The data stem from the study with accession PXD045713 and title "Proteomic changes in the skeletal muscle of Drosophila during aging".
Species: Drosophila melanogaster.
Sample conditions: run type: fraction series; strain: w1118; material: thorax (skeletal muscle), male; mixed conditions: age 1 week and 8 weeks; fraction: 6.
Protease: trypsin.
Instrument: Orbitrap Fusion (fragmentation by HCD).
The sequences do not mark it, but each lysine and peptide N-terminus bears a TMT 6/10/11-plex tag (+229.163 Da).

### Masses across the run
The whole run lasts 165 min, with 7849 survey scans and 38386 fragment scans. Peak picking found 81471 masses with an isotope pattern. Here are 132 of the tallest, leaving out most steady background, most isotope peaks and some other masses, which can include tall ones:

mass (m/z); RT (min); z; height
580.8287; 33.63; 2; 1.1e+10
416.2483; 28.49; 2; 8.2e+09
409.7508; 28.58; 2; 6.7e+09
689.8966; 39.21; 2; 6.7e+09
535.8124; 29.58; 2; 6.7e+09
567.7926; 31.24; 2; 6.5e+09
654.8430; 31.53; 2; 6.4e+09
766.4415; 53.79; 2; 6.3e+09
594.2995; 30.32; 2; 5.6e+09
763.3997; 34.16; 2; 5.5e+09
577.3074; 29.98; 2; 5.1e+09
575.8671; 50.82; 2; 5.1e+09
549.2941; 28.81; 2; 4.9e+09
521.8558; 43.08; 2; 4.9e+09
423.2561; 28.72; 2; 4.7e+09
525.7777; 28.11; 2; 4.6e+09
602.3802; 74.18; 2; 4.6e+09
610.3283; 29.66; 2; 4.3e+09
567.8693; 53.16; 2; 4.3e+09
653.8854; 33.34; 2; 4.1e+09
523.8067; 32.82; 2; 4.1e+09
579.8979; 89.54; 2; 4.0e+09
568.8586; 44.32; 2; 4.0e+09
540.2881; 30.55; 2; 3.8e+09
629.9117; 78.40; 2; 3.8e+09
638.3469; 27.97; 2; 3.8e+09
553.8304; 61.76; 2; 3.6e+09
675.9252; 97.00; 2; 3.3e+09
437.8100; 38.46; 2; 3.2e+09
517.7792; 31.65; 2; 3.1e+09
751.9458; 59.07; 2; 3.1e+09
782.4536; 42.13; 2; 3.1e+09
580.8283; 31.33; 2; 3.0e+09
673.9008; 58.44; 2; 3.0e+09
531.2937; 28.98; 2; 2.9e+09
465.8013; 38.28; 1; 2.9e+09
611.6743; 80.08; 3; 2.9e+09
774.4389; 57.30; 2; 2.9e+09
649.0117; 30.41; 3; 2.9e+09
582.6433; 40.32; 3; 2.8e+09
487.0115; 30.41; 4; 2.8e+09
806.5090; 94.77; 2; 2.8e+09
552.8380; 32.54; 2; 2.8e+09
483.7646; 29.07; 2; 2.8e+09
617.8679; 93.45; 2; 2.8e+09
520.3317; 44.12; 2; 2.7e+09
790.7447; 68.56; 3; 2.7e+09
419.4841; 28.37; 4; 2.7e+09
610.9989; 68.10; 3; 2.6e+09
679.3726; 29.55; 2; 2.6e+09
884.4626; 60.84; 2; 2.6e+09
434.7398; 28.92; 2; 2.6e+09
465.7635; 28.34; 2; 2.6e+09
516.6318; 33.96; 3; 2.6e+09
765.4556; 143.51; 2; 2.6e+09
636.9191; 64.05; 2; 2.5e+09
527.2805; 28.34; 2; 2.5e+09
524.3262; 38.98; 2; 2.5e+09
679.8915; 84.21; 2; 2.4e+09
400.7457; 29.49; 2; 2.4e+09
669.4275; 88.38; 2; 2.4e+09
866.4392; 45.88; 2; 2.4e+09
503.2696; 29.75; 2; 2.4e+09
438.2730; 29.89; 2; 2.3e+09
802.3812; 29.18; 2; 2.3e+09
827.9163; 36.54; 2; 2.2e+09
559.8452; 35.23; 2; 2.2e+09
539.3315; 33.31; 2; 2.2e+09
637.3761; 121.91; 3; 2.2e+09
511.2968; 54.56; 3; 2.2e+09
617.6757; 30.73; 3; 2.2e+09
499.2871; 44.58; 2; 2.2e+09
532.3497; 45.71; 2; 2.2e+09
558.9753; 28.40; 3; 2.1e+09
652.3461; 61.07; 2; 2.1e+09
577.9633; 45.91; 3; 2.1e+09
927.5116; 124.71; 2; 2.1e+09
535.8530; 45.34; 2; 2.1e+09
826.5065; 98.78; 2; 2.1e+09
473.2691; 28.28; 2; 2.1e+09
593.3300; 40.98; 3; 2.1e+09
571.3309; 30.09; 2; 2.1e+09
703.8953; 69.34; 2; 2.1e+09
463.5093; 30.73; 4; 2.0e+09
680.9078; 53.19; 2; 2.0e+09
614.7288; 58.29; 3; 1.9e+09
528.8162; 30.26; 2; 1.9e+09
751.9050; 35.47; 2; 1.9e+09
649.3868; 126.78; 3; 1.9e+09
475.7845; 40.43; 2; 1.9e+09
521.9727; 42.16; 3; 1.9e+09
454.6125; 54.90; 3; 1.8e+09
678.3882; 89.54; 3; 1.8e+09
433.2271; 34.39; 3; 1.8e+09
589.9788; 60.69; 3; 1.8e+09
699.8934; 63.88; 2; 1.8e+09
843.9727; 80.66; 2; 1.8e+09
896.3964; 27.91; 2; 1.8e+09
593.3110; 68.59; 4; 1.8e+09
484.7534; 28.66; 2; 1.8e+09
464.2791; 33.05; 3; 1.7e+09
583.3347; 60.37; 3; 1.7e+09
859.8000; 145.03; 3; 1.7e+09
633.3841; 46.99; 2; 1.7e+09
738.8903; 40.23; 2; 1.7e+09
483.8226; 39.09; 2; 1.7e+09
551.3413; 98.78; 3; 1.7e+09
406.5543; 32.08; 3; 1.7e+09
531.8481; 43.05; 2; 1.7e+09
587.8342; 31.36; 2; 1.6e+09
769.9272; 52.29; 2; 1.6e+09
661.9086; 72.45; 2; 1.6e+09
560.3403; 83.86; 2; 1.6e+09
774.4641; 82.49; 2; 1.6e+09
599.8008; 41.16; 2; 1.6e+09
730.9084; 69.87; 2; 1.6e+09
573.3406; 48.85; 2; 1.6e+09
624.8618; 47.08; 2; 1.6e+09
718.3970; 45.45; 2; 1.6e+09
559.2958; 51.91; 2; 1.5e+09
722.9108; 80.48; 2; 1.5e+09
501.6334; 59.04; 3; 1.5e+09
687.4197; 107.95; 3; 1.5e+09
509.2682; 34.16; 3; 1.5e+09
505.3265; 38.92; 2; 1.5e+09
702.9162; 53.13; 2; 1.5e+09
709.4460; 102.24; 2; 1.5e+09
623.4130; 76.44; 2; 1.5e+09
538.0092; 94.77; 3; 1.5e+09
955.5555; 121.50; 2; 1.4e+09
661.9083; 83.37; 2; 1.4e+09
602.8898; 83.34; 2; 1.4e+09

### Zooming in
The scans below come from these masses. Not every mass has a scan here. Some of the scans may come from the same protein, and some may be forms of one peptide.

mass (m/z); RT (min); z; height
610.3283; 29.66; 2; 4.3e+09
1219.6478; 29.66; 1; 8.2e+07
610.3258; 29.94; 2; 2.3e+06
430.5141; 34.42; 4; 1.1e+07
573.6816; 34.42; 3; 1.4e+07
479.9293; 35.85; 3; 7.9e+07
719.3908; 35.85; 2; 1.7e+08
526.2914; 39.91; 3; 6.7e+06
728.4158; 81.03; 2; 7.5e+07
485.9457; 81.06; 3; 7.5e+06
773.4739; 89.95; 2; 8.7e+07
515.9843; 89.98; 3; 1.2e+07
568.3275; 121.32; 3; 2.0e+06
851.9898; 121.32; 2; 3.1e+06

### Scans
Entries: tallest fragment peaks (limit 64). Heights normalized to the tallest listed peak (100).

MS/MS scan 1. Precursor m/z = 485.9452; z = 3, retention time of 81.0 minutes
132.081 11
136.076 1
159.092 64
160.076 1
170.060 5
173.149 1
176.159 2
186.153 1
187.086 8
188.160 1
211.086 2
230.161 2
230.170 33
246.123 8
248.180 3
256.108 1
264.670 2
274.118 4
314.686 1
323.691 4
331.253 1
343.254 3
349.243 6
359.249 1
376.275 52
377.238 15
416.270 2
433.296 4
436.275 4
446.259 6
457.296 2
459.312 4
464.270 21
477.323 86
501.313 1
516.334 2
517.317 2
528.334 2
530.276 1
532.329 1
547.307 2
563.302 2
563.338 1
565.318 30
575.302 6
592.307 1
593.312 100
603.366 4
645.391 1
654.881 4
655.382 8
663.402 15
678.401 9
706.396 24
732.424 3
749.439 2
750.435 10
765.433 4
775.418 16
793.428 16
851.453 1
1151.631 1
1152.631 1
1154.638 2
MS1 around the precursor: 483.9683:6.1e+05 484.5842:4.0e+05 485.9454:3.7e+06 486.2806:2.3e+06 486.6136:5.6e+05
Peak annotations:
y1 +K 376.275
y2 +T 477.323
y3 +W 663.402
y4 +S 750.435
b1 +F 377.238
b2 +S 464.270
b3 +E 593.312
b4 +I 706.396
b5 +S 793.428
y1-NH3 359.249
y2-H2O 459.312
y2-H2O(2+) 230.161
y3-H2O 645.391
y3-NH3(2+) 323.691
y4-H2O 732.424
b2-H2O 446.259
b3-H2O 575.302
b5-H2O 775.418
a1 349.243
a2 436.275
a3 565.318
a4 678.401
a5 765.433
internal-SW-CO 246.123
internal-SW-H2O 256.108
internal-SW 274.118
immonium W 159.092
cleaved tag 230.170
First choice: FSEISWTK
Certainty: 0.99

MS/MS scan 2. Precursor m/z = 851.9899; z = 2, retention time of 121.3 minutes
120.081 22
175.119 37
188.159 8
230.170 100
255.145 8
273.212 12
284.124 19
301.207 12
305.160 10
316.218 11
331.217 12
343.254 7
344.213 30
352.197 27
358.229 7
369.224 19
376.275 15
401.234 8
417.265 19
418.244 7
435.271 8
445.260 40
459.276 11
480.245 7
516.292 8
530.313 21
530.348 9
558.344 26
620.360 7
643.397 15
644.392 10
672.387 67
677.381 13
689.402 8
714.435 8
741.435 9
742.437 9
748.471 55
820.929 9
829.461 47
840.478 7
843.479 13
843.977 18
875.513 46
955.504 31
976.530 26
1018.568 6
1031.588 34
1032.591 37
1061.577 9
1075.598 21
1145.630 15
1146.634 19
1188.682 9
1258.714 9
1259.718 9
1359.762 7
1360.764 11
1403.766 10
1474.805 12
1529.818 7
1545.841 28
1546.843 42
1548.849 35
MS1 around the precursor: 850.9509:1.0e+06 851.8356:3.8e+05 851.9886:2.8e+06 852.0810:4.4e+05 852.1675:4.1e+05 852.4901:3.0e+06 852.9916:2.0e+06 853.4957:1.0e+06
Peak annotations:
y1 +R 175.119
y3 +LF 435.271
y6 +ITV 748.471
y9 +PAD 1031.588
y9(2+) 516.292
y10 +N 1145.630
y11 +L 1258.714
y12 +T 1359.762
b1 +N 344.213
b2 +T 445.260
b3 +L 558.344
b4 +N 672.387
b6 +PA 840.478
b7 +D 955.504
y2-NH3 305.160
y3-NH3 418.244
a1 316.218
a2 417.265
a3 530.348
a4 644.392
precursor-NH3(2+) 843.479
internal-PAD 284.124
immonium F 120.081
cleaved tag 230.170
precursor-NH3(2+) M+1 843.977
y9 M+1 1032.591
y10 M+1 1146.634
y11 M+1 1259.718
y12 M+1 1360.764
First choice: NTLNPADITVLFR
Certainty: 0.99
Further peaks fit a co-eluting peptide: AGTAIADFVIFPPR, charge 2, m/z 852.49; its peaks: b2 358.229, y3 369.224, b3 459.276, b4 530.313, b5 643.397, b6 714.435, b7 829.461, y7 875.513, b8 976.530, y9 1061.577, b9 1075.598, b10 1188.682, y13 1403.766

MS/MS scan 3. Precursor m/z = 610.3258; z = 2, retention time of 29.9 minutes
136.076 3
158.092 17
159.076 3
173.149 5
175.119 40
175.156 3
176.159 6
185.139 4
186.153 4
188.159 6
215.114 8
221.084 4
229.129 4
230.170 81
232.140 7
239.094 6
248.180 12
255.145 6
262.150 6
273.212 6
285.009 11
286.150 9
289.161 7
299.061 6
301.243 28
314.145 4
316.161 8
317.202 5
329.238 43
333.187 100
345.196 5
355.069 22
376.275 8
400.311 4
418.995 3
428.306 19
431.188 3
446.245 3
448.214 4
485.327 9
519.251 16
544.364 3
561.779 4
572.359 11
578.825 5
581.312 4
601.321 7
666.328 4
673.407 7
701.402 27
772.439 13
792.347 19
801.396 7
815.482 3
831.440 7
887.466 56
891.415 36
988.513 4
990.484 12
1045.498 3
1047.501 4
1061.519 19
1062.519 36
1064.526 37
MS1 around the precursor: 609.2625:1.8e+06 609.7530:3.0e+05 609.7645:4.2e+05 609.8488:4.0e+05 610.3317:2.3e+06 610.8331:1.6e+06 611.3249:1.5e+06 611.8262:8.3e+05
Peak annotations:
y1 +R 175.119
y2 +G 232.140
y3 +T 333.187
y4 +D 448.214
y5 +A 519.251
y8 +GSE 792.347
y9 +V 891.415
b1 +V 329.238
b2 +V 428.306
b3 +G 485.327
b4 +S 572.359
b5 +E 701.402
b6 +A 772.439
b7 +D 887.466
b8 +T 988.513
y1-NH3 158.092
y2-NH3 215.114
y3-NH3 316.161
y4-NH3 431.188
a1 301.243
a2 400.311
a4 544.364
a5 673.407
precursor-H2O(2+) 601.321
internal-TG 159.076
cleaved tag 230.170
First choice: VVGSEADTGR
Certainty: 0.99

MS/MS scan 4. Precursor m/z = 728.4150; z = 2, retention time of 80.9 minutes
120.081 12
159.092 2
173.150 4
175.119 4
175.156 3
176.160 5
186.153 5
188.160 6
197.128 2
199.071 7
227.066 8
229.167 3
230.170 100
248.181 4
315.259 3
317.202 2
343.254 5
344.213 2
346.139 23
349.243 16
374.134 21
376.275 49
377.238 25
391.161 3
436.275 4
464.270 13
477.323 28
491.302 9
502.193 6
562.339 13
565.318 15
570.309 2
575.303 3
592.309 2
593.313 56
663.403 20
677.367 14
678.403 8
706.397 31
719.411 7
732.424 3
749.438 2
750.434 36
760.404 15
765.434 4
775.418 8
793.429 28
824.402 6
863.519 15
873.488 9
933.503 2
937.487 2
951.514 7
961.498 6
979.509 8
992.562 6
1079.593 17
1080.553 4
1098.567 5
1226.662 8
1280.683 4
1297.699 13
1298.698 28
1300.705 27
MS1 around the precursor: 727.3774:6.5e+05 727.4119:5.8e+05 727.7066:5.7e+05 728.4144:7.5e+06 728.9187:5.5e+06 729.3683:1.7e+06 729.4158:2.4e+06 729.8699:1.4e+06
The same neutral mass as scan 1, at another charge and at about the same time. Shared peaks include that scan's b2, b3, b4, b5, y1, y2, y3 and y4.
Peak annotations:
y1 +K 376.275
y2 +T 477.323
y3 +W 663.403
y4 +S 750.434
y5 +I 863.519
y6 +E 992.562
y7 +S 1079.593
b1 +F 377.238
b2 +S 464.270
b3 +E 593.313
b4 +I 706.397
b5 +S 793.429
b6 +W 979.509
b7 +T 1080.553
y4-H2O 732.424
b3-H2O 575.303
b5-H2O 775.418
b6-H2O 961.498
a1 349.243
a2 436.275
a3 565.318
a4 678.403
a5 765.434
a6 951.514
precursor-H2O(2+) 719.411
immonium F 120.081
immonium W 159.092
cleaved tag 230.170
First choice: FSEISWTK
Certainty: 0.99

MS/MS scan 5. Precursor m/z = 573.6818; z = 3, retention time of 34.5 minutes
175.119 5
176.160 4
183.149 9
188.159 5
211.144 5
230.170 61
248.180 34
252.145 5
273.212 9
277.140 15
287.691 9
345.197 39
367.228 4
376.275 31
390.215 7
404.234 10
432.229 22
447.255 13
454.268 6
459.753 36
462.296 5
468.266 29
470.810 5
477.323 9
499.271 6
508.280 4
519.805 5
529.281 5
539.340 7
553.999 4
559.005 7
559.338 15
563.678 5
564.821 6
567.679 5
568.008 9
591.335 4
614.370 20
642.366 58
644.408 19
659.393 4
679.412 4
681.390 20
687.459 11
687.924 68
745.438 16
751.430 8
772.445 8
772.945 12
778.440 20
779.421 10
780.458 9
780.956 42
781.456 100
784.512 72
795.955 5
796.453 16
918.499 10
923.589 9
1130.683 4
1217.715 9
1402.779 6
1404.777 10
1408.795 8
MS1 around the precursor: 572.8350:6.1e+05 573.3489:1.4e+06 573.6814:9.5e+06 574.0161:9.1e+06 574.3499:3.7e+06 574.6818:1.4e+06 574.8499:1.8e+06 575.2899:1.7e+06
Peak annotations:
y1 +K 376.275
y2 +T 477.323
y3(2+) +P 287.691
y4 +L 687.459
y5 +P 784.512
y6(2+) +R 470.810
y7(2+) +H 539.340
y9(2+) +PL 644.408
y10(2+) +S 687.924
b1 +D 345.197
b2 +S 432.229
b3 +P 529.281
b4 +L 642.366
b5 +H 779.421
b5(2+) 390.215
b6(2+) +R 468.266
y6-NH3 923.589
y6-NH3(2+) 462.296
y10-NH3(2+) 679.412
b6-NH3 918.499
b6-NH3(2+) 459.753
b7-NH3(2+) 508.280
b8-NH3(2+) 564.821
a2 404.234
a4 614.370
a5 751.430
precursor-H2O(3+) 567.679
precursor-NH3(3+) 568.008
internal-PL-CO 183.149
internal-PL 211.144
cleaved tag 230.170
First choice: DSPLHRPLPTK
Certainty: 0.99

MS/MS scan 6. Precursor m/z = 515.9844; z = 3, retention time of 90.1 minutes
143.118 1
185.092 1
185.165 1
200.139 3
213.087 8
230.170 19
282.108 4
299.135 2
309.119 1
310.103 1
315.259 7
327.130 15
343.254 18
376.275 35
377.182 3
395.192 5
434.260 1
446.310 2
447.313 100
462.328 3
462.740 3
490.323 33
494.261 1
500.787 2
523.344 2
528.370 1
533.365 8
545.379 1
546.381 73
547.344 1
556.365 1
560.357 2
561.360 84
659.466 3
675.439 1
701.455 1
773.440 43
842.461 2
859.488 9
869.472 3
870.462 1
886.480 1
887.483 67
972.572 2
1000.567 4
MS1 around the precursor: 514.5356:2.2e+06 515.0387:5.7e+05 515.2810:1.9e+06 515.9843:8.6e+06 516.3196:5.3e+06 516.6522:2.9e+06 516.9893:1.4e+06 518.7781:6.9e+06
Peak annotations:
y1 +K 376.275
y2 +A 447.313
y3 +V 546.381
y4 +I 659.466
b1 +I 343.254
b2 +F 490.323
b3 +A 561.360
b5 +PD 773.440
b6 +N 887.483
b7 +I 1000.567
y3-H2O 528.370
b6-H2O 869.472
b6-NH3 870.462
a1 315.259
a2 462.328
a3 533.365
a6 859.488
a7 972.572
internal-PD-CO 185.092
internal-PD 213.087
internal-PDN 327.130
cleaved tag 230.170
First choice: IFAPDNIVAK
Certainty: 0.99

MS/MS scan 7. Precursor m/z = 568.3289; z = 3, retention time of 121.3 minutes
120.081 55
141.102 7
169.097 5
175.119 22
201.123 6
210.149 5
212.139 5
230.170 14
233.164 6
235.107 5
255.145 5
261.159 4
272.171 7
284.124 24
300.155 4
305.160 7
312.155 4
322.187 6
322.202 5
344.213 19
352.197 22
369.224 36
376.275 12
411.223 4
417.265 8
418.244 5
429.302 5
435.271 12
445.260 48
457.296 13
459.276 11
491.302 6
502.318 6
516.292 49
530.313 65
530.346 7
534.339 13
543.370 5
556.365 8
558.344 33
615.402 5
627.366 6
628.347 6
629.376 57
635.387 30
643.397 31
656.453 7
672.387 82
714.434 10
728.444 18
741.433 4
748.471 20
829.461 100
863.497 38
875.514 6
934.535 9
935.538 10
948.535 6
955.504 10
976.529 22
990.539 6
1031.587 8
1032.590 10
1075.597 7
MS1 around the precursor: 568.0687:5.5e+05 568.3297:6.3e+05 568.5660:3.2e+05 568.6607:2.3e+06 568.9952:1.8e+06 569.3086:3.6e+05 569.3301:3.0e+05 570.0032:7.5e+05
Same neutral mass as scan 2, at another charge and at about the same time. Shared peaks include scan 2's b3, b4, b7, y1, y3, y6, y9 and y9(2+).
Peak annotations:
y1 +R 175.119
y2 +F 322.187
y3 +L 435.271
y4 +V 534.339
y5 +T 635.387
y6 +I 748.471
y7 +D 863.497
y8 +A 934.535
y9 +P 1031.587
y9(2+) 516.292
b1 +N 344.213
b2 +T 445.260
b3 +L 558.344
b4 +N 672.387
b7 +PAD 955.504
y2-NH3 305.160
y3-NH3 418.244
a2 417.265
a3 530.346
internal-PA-CO 141.102
internal-PA 169.097
internal-TV 201.123
internal-LF-CO 233.164
internal-LF 261.159
internal-PAD 284.124
internal-ADI 300.155
immonium F 120.081
cleaved tag 230.170
y8 M+1 935.538
First choice: NTLNPADITVLFR
Certainty: 0.99
Further peaks fit a co-eluting peptide: AGTAIADFVIFPPR, charge 3, m/z 568.66; its peaks: y2 272.171, y3 369.224, b3 459.276, b4 530.313, y5 629.376, b5 643.397, b6 714.434, y6 728.444, b7 829.461, y7 875.514, b8 976.529, y8 990.539, b9 1075.597

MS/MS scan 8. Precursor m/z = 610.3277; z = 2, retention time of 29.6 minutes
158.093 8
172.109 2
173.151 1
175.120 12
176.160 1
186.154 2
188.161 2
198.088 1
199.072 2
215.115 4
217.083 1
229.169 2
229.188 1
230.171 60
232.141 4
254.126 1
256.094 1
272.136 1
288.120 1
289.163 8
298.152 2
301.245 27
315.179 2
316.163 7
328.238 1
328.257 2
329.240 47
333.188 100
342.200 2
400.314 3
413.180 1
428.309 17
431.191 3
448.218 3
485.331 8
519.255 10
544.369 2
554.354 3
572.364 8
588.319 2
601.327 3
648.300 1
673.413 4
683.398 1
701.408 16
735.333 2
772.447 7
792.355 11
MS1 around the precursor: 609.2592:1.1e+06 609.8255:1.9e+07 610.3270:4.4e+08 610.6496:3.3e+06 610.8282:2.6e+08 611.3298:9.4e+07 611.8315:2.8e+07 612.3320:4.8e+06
The same precursor as scan 3 and at about the same time. Shared peaks include that scan's b5, b6, y1, y2, y3, y4, y5 and y8.
Peak annotations:
y1 +R 175.120
y2 +G 232.141
y3 +T 333.188
y4 +D 448.218
y5 +A 519.255
y6 +E 648.300
y7 +S 735.333
y8 +G 792.355
b1 +V 329.240
b2 +V 428.309
b3 +G 485.331
b4 +S 572.364
b5 +E 701.408
b6 +A 772.447
y1-NH3 158.093
y2-NH3 215.115
y3-H2O 315.179
y3-NH3 316.163
y4-NH3 431.191
b4-H2O 554.354
b5-H2O 683.398
a1 301.245
a2 400.314
a4 544.369
a5 673.413
precursor-H2O(2+) 601.327
internal-SE-H2O 199.072
internal-SE 217.083
internal-SEA 288.120
cleaved tag 230.171
First choice: VVGSEADTGR
Certainty: 0.99

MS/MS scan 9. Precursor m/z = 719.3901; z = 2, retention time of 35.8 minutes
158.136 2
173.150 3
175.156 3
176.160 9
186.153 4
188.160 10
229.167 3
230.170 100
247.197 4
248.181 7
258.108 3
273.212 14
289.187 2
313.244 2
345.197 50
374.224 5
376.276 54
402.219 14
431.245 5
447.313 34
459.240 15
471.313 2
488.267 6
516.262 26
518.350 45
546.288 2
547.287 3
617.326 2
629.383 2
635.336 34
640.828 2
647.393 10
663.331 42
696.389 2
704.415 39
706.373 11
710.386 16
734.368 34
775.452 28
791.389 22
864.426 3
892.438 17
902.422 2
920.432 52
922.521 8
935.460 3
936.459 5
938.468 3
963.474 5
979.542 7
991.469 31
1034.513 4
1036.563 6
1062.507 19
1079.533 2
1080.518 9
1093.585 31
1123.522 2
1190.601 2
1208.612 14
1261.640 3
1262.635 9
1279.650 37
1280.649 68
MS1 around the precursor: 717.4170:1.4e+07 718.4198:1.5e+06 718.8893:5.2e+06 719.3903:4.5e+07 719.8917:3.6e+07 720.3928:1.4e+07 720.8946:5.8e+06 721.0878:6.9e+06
Peak annotations:
y1 +K 376.276
y2 +A 447.313
y3 +A 518.350
y4 +E 647.393
y5 +G 704.415
y6 +A 775.452
y7 +F 922.521
y8 +G 979.542
y9 +G 1036.563
y10 +G 1093.585
b1 +D 345.197
b2 +G 402.219
b3 +G 459.240
b4 +G 516.262
b5 +F 663.331
b6 +A 734.368
b7 +G 791.389
b8 +E 920.432
b9 +A 991.469
b10 +A 1062.507
y4-H2O 629.383
b8-H2O 902.422
a2 374.224
a3 431.245
a4 488.267
a5 635.336
a6 706.373
a8 892.438
a9 963.474
a10 1034.513
precursor-H2O(2+) 710.386
internal-AGE 258.108
cleaved tag 230.170
First choice: DGGGFAGEAAK
Certainty: 0.99

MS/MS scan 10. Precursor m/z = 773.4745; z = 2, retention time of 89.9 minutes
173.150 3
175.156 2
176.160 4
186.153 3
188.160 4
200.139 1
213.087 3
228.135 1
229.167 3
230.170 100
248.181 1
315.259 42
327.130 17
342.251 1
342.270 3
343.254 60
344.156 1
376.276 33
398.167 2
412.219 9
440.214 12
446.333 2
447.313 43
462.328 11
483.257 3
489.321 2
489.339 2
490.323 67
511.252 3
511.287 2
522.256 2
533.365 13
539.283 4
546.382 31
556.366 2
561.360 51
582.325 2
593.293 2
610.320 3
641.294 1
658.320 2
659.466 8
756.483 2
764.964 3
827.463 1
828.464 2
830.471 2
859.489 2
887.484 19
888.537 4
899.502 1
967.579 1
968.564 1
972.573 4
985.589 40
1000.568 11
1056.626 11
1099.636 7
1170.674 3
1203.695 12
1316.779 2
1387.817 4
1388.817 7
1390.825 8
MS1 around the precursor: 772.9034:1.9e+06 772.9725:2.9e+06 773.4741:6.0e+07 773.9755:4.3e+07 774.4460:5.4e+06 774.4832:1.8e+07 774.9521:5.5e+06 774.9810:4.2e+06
Same neutral mass as scan 6, at another charge and at about the same time. Recurring here: that scan's b2, b3, b6, b7, y1, y2, y3 and y4.
Peak annotations:
y1 +K 376.276
y2 +A 447.313
y3 +V 546.382
y4 +I 659.466
y6 +DN 888.537
y7 +P 985.589
y8 +A 1056.626
y9 +F 1203.695
b1 +I 343.254
b2 +F 490.323
b3 +A 561.360
b6 +PDN 887.484
b7 +I 1000.568
b8 +V 1099.636
b9 +A 1170.674
y5-NH3 756.483
y7-H2O 967.579
y7-NH3 968.564
a1 315.259
a2 462.328
a3 533.365
a6 859.489
a7 972.573
precursor-NH3(2+) 764.964
internal-NI-CO 200.139
internal-PD 213.087
internal-NI 228.135
internal-PDN 327.130
internal-APDN 398.167
internal-PDNI 440.214
internal-PDNIV 539.283
internal-PDNIVA 610.320
cleaved tag 230.170
First choice: IFAPDNIVAK
Certainty: 0.99

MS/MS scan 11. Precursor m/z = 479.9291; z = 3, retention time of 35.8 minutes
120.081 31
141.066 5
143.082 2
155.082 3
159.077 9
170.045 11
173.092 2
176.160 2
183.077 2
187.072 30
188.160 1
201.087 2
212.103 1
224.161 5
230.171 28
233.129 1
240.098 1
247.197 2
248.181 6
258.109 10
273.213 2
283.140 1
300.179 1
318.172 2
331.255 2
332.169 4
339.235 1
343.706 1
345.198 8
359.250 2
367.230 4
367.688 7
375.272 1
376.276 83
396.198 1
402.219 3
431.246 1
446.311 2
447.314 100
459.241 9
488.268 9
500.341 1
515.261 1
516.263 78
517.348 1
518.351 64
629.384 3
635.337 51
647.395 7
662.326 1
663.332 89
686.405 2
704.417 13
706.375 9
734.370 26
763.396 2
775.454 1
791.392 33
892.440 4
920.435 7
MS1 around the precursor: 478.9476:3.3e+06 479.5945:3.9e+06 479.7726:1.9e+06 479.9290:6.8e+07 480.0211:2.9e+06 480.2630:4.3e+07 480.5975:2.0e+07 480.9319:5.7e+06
Same neutral mass as scan 9, at another charge and at about the same time. Shared peaks include scan 9's b7, b8, y1, y2, y3, y4, y5 and y6.
Peak annotations:
y1 +K 376.276
y2 +A 447.314
y2(2+) 224.161
y3 +A 518.351
y4 +E 647.395
y5 +G 704.417
y6 +A 775.454
b1 +D 345.198
b2 +G 402.219
b3 +G 459.241
b4 +G 516.263
b5 +F 663.332
b6 +A 734.370
b7 +G 791.392
b8 +E 920.435
y1-NH3 359.250
y3-H2O 500.341
y4-H2O 629.384
y5-H2O 686.405
y5-H2O(2+) 343.706
a3 431.246
a4 488.268
a5 635.337
a6 706.375
a7 763.396
a8 892.440
internal-AA 143.082
internal-GE-CO 159.077
internal-EA-CO 173.092
internal-EA-H2O 183.077
internal-GE 187.072
internal-EA 201.087
internal-AGE-H2O 240.098
internal-AGE 258.109
immonium F 120.081
cleaved tag 230.171
First choice: DGGGFAGEAAK
Certainty: 0.99

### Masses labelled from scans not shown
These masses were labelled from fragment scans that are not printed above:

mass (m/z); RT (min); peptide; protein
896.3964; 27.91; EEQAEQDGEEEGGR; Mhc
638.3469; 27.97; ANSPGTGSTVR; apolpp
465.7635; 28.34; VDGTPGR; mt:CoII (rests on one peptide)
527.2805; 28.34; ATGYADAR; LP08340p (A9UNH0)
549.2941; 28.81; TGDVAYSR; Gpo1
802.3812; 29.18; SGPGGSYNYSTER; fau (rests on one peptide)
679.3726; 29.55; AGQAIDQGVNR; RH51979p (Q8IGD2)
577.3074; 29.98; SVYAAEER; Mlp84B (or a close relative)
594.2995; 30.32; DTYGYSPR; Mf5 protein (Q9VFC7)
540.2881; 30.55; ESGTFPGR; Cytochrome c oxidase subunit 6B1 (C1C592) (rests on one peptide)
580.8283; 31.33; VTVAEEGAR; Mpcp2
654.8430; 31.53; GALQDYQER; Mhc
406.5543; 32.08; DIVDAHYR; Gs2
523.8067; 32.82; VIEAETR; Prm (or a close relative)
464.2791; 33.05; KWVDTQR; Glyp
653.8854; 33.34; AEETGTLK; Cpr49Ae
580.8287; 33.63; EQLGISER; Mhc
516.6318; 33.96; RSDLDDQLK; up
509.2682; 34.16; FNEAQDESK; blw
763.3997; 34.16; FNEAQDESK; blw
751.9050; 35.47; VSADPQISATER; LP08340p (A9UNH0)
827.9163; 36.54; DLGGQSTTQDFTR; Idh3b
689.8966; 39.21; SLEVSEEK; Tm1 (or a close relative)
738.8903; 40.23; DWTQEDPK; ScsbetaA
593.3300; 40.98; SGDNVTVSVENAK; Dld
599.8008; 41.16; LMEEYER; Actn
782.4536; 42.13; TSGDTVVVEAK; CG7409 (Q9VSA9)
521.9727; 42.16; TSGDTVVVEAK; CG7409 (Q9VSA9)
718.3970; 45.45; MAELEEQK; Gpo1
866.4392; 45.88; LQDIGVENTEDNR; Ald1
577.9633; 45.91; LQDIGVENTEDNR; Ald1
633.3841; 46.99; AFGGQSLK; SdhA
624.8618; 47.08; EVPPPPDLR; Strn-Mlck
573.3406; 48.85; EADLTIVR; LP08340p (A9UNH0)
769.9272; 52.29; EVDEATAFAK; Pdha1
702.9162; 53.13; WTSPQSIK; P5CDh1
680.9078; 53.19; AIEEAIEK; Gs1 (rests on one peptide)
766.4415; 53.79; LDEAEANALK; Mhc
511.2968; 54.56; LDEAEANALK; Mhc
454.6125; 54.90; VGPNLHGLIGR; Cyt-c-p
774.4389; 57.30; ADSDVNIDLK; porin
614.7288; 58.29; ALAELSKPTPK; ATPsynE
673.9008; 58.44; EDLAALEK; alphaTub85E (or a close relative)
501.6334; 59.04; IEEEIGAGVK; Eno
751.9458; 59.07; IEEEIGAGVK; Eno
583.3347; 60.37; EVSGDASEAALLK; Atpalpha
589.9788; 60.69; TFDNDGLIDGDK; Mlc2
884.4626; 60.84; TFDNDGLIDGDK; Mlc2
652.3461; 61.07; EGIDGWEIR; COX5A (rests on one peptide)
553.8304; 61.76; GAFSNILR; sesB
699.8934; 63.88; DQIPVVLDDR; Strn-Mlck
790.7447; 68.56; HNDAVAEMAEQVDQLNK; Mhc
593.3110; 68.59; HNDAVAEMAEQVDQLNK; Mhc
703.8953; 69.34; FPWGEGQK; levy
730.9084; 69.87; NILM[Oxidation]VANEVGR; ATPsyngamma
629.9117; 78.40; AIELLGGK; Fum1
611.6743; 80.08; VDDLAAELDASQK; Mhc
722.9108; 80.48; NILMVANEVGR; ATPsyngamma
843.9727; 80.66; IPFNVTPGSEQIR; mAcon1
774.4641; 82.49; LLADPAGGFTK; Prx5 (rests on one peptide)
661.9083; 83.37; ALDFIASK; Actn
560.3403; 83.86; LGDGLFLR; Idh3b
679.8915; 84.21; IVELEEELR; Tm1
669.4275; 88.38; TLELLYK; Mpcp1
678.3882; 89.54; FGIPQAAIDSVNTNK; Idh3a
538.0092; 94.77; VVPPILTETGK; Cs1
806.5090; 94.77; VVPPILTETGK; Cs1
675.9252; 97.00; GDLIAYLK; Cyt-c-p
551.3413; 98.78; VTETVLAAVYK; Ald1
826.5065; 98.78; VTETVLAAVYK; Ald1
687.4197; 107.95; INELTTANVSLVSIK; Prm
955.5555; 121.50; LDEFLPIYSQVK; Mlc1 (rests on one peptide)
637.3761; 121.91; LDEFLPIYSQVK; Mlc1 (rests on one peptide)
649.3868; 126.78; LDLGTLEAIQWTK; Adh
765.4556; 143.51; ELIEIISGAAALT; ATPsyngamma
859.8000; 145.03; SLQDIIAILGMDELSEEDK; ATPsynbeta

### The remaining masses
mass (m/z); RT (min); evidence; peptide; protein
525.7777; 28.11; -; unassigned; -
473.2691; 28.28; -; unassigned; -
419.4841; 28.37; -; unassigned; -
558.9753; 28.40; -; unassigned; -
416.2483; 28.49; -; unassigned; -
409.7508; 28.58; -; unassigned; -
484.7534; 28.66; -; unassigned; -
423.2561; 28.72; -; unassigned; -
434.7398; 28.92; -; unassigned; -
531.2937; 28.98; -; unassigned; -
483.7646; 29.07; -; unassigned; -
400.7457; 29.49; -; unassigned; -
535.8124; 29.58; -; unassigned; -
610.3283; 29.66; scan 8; VVGSEADTGR; Zasp66
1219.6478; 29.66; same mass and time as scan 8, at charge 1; VVGSEADTGR; Zasp66
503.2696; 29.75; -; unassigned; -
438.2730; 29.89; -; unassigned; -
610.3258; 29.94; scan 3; VVGSEADTGR; Zasp66
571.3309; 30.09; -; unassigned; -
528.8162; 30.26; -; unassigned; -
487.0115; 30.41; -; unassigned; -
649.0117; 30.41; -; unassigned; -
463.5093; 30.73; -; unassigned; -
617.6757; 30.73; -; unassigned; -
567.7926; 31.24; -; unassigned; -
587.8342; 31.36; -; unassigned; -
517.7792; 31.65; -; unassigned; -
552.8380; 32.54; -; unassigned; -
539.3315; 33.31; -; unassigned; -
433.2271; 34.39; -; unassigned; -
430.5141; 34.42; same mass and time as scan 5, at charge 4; DSPLHRPLPTK; Zasp66
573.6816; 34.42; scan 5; DSPLHRPLPTK; Zasp66
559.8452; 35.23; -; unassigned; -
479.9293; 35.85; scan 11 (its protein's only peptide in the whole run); DGGGFAGEAAK; Tspo (rests on one peptide)
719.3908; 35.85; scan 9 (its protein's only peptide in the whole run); DGGGFAGEAAK; Tspo (rests on one peptide)
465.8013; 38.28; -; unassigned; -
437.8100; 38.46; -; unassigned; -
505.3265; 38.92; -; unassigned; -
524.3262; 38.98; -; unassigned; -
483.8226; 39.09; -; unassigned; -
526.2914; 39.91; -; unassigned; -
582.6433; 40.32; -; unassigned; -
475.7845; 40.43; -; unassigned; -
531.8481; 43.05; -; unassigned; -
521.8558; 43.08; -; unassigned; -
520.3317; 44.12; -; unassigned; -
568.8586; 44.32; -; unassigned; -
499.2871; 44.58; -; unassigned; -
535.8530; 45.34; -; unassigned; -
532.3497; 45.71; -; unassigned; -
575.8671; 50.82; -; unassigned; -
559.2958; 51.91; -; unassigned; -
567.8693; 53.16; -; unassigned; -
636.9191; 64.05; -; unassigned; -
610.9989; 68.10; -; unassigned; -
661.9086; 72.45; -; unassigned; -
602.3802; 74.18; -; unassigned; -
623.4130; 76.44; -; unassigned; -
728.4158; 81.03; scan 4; FSEISWTK; Prolyl endopeptidase (Q9VKW5)
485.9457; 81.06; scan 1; FSEISWTK; Prolyl endopeptidase (Q9VKW5)
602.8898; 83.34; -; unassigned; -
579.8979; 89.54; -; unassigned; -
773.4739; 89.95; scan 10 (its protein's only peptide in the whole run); IFAPDNIVAK; RpL18A (rests on one peptide)
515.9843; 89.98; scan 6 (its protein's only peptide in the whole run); IFAPDNIVAK; RpL18A (rests on one peptide)
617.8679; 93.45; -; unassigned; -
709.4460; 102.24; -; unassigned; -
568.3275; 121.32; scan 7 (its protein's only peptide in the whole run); NTLNPADITVLFR; TH1 (rests on one peptide)
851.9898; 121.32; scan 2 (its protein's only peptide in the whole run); NTLNPADITVLFR; TH1 (rests on one peptide)
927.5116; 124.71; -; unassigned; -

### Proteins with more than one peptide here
- Scans 3, 5 and 8: 2 peptides of Z band alternatively spliced PDZ-motif protein 66, isoform E (Zasp66, Q8IQB4). These scans cover residues 276-285 and 323-333 of its 430 residues.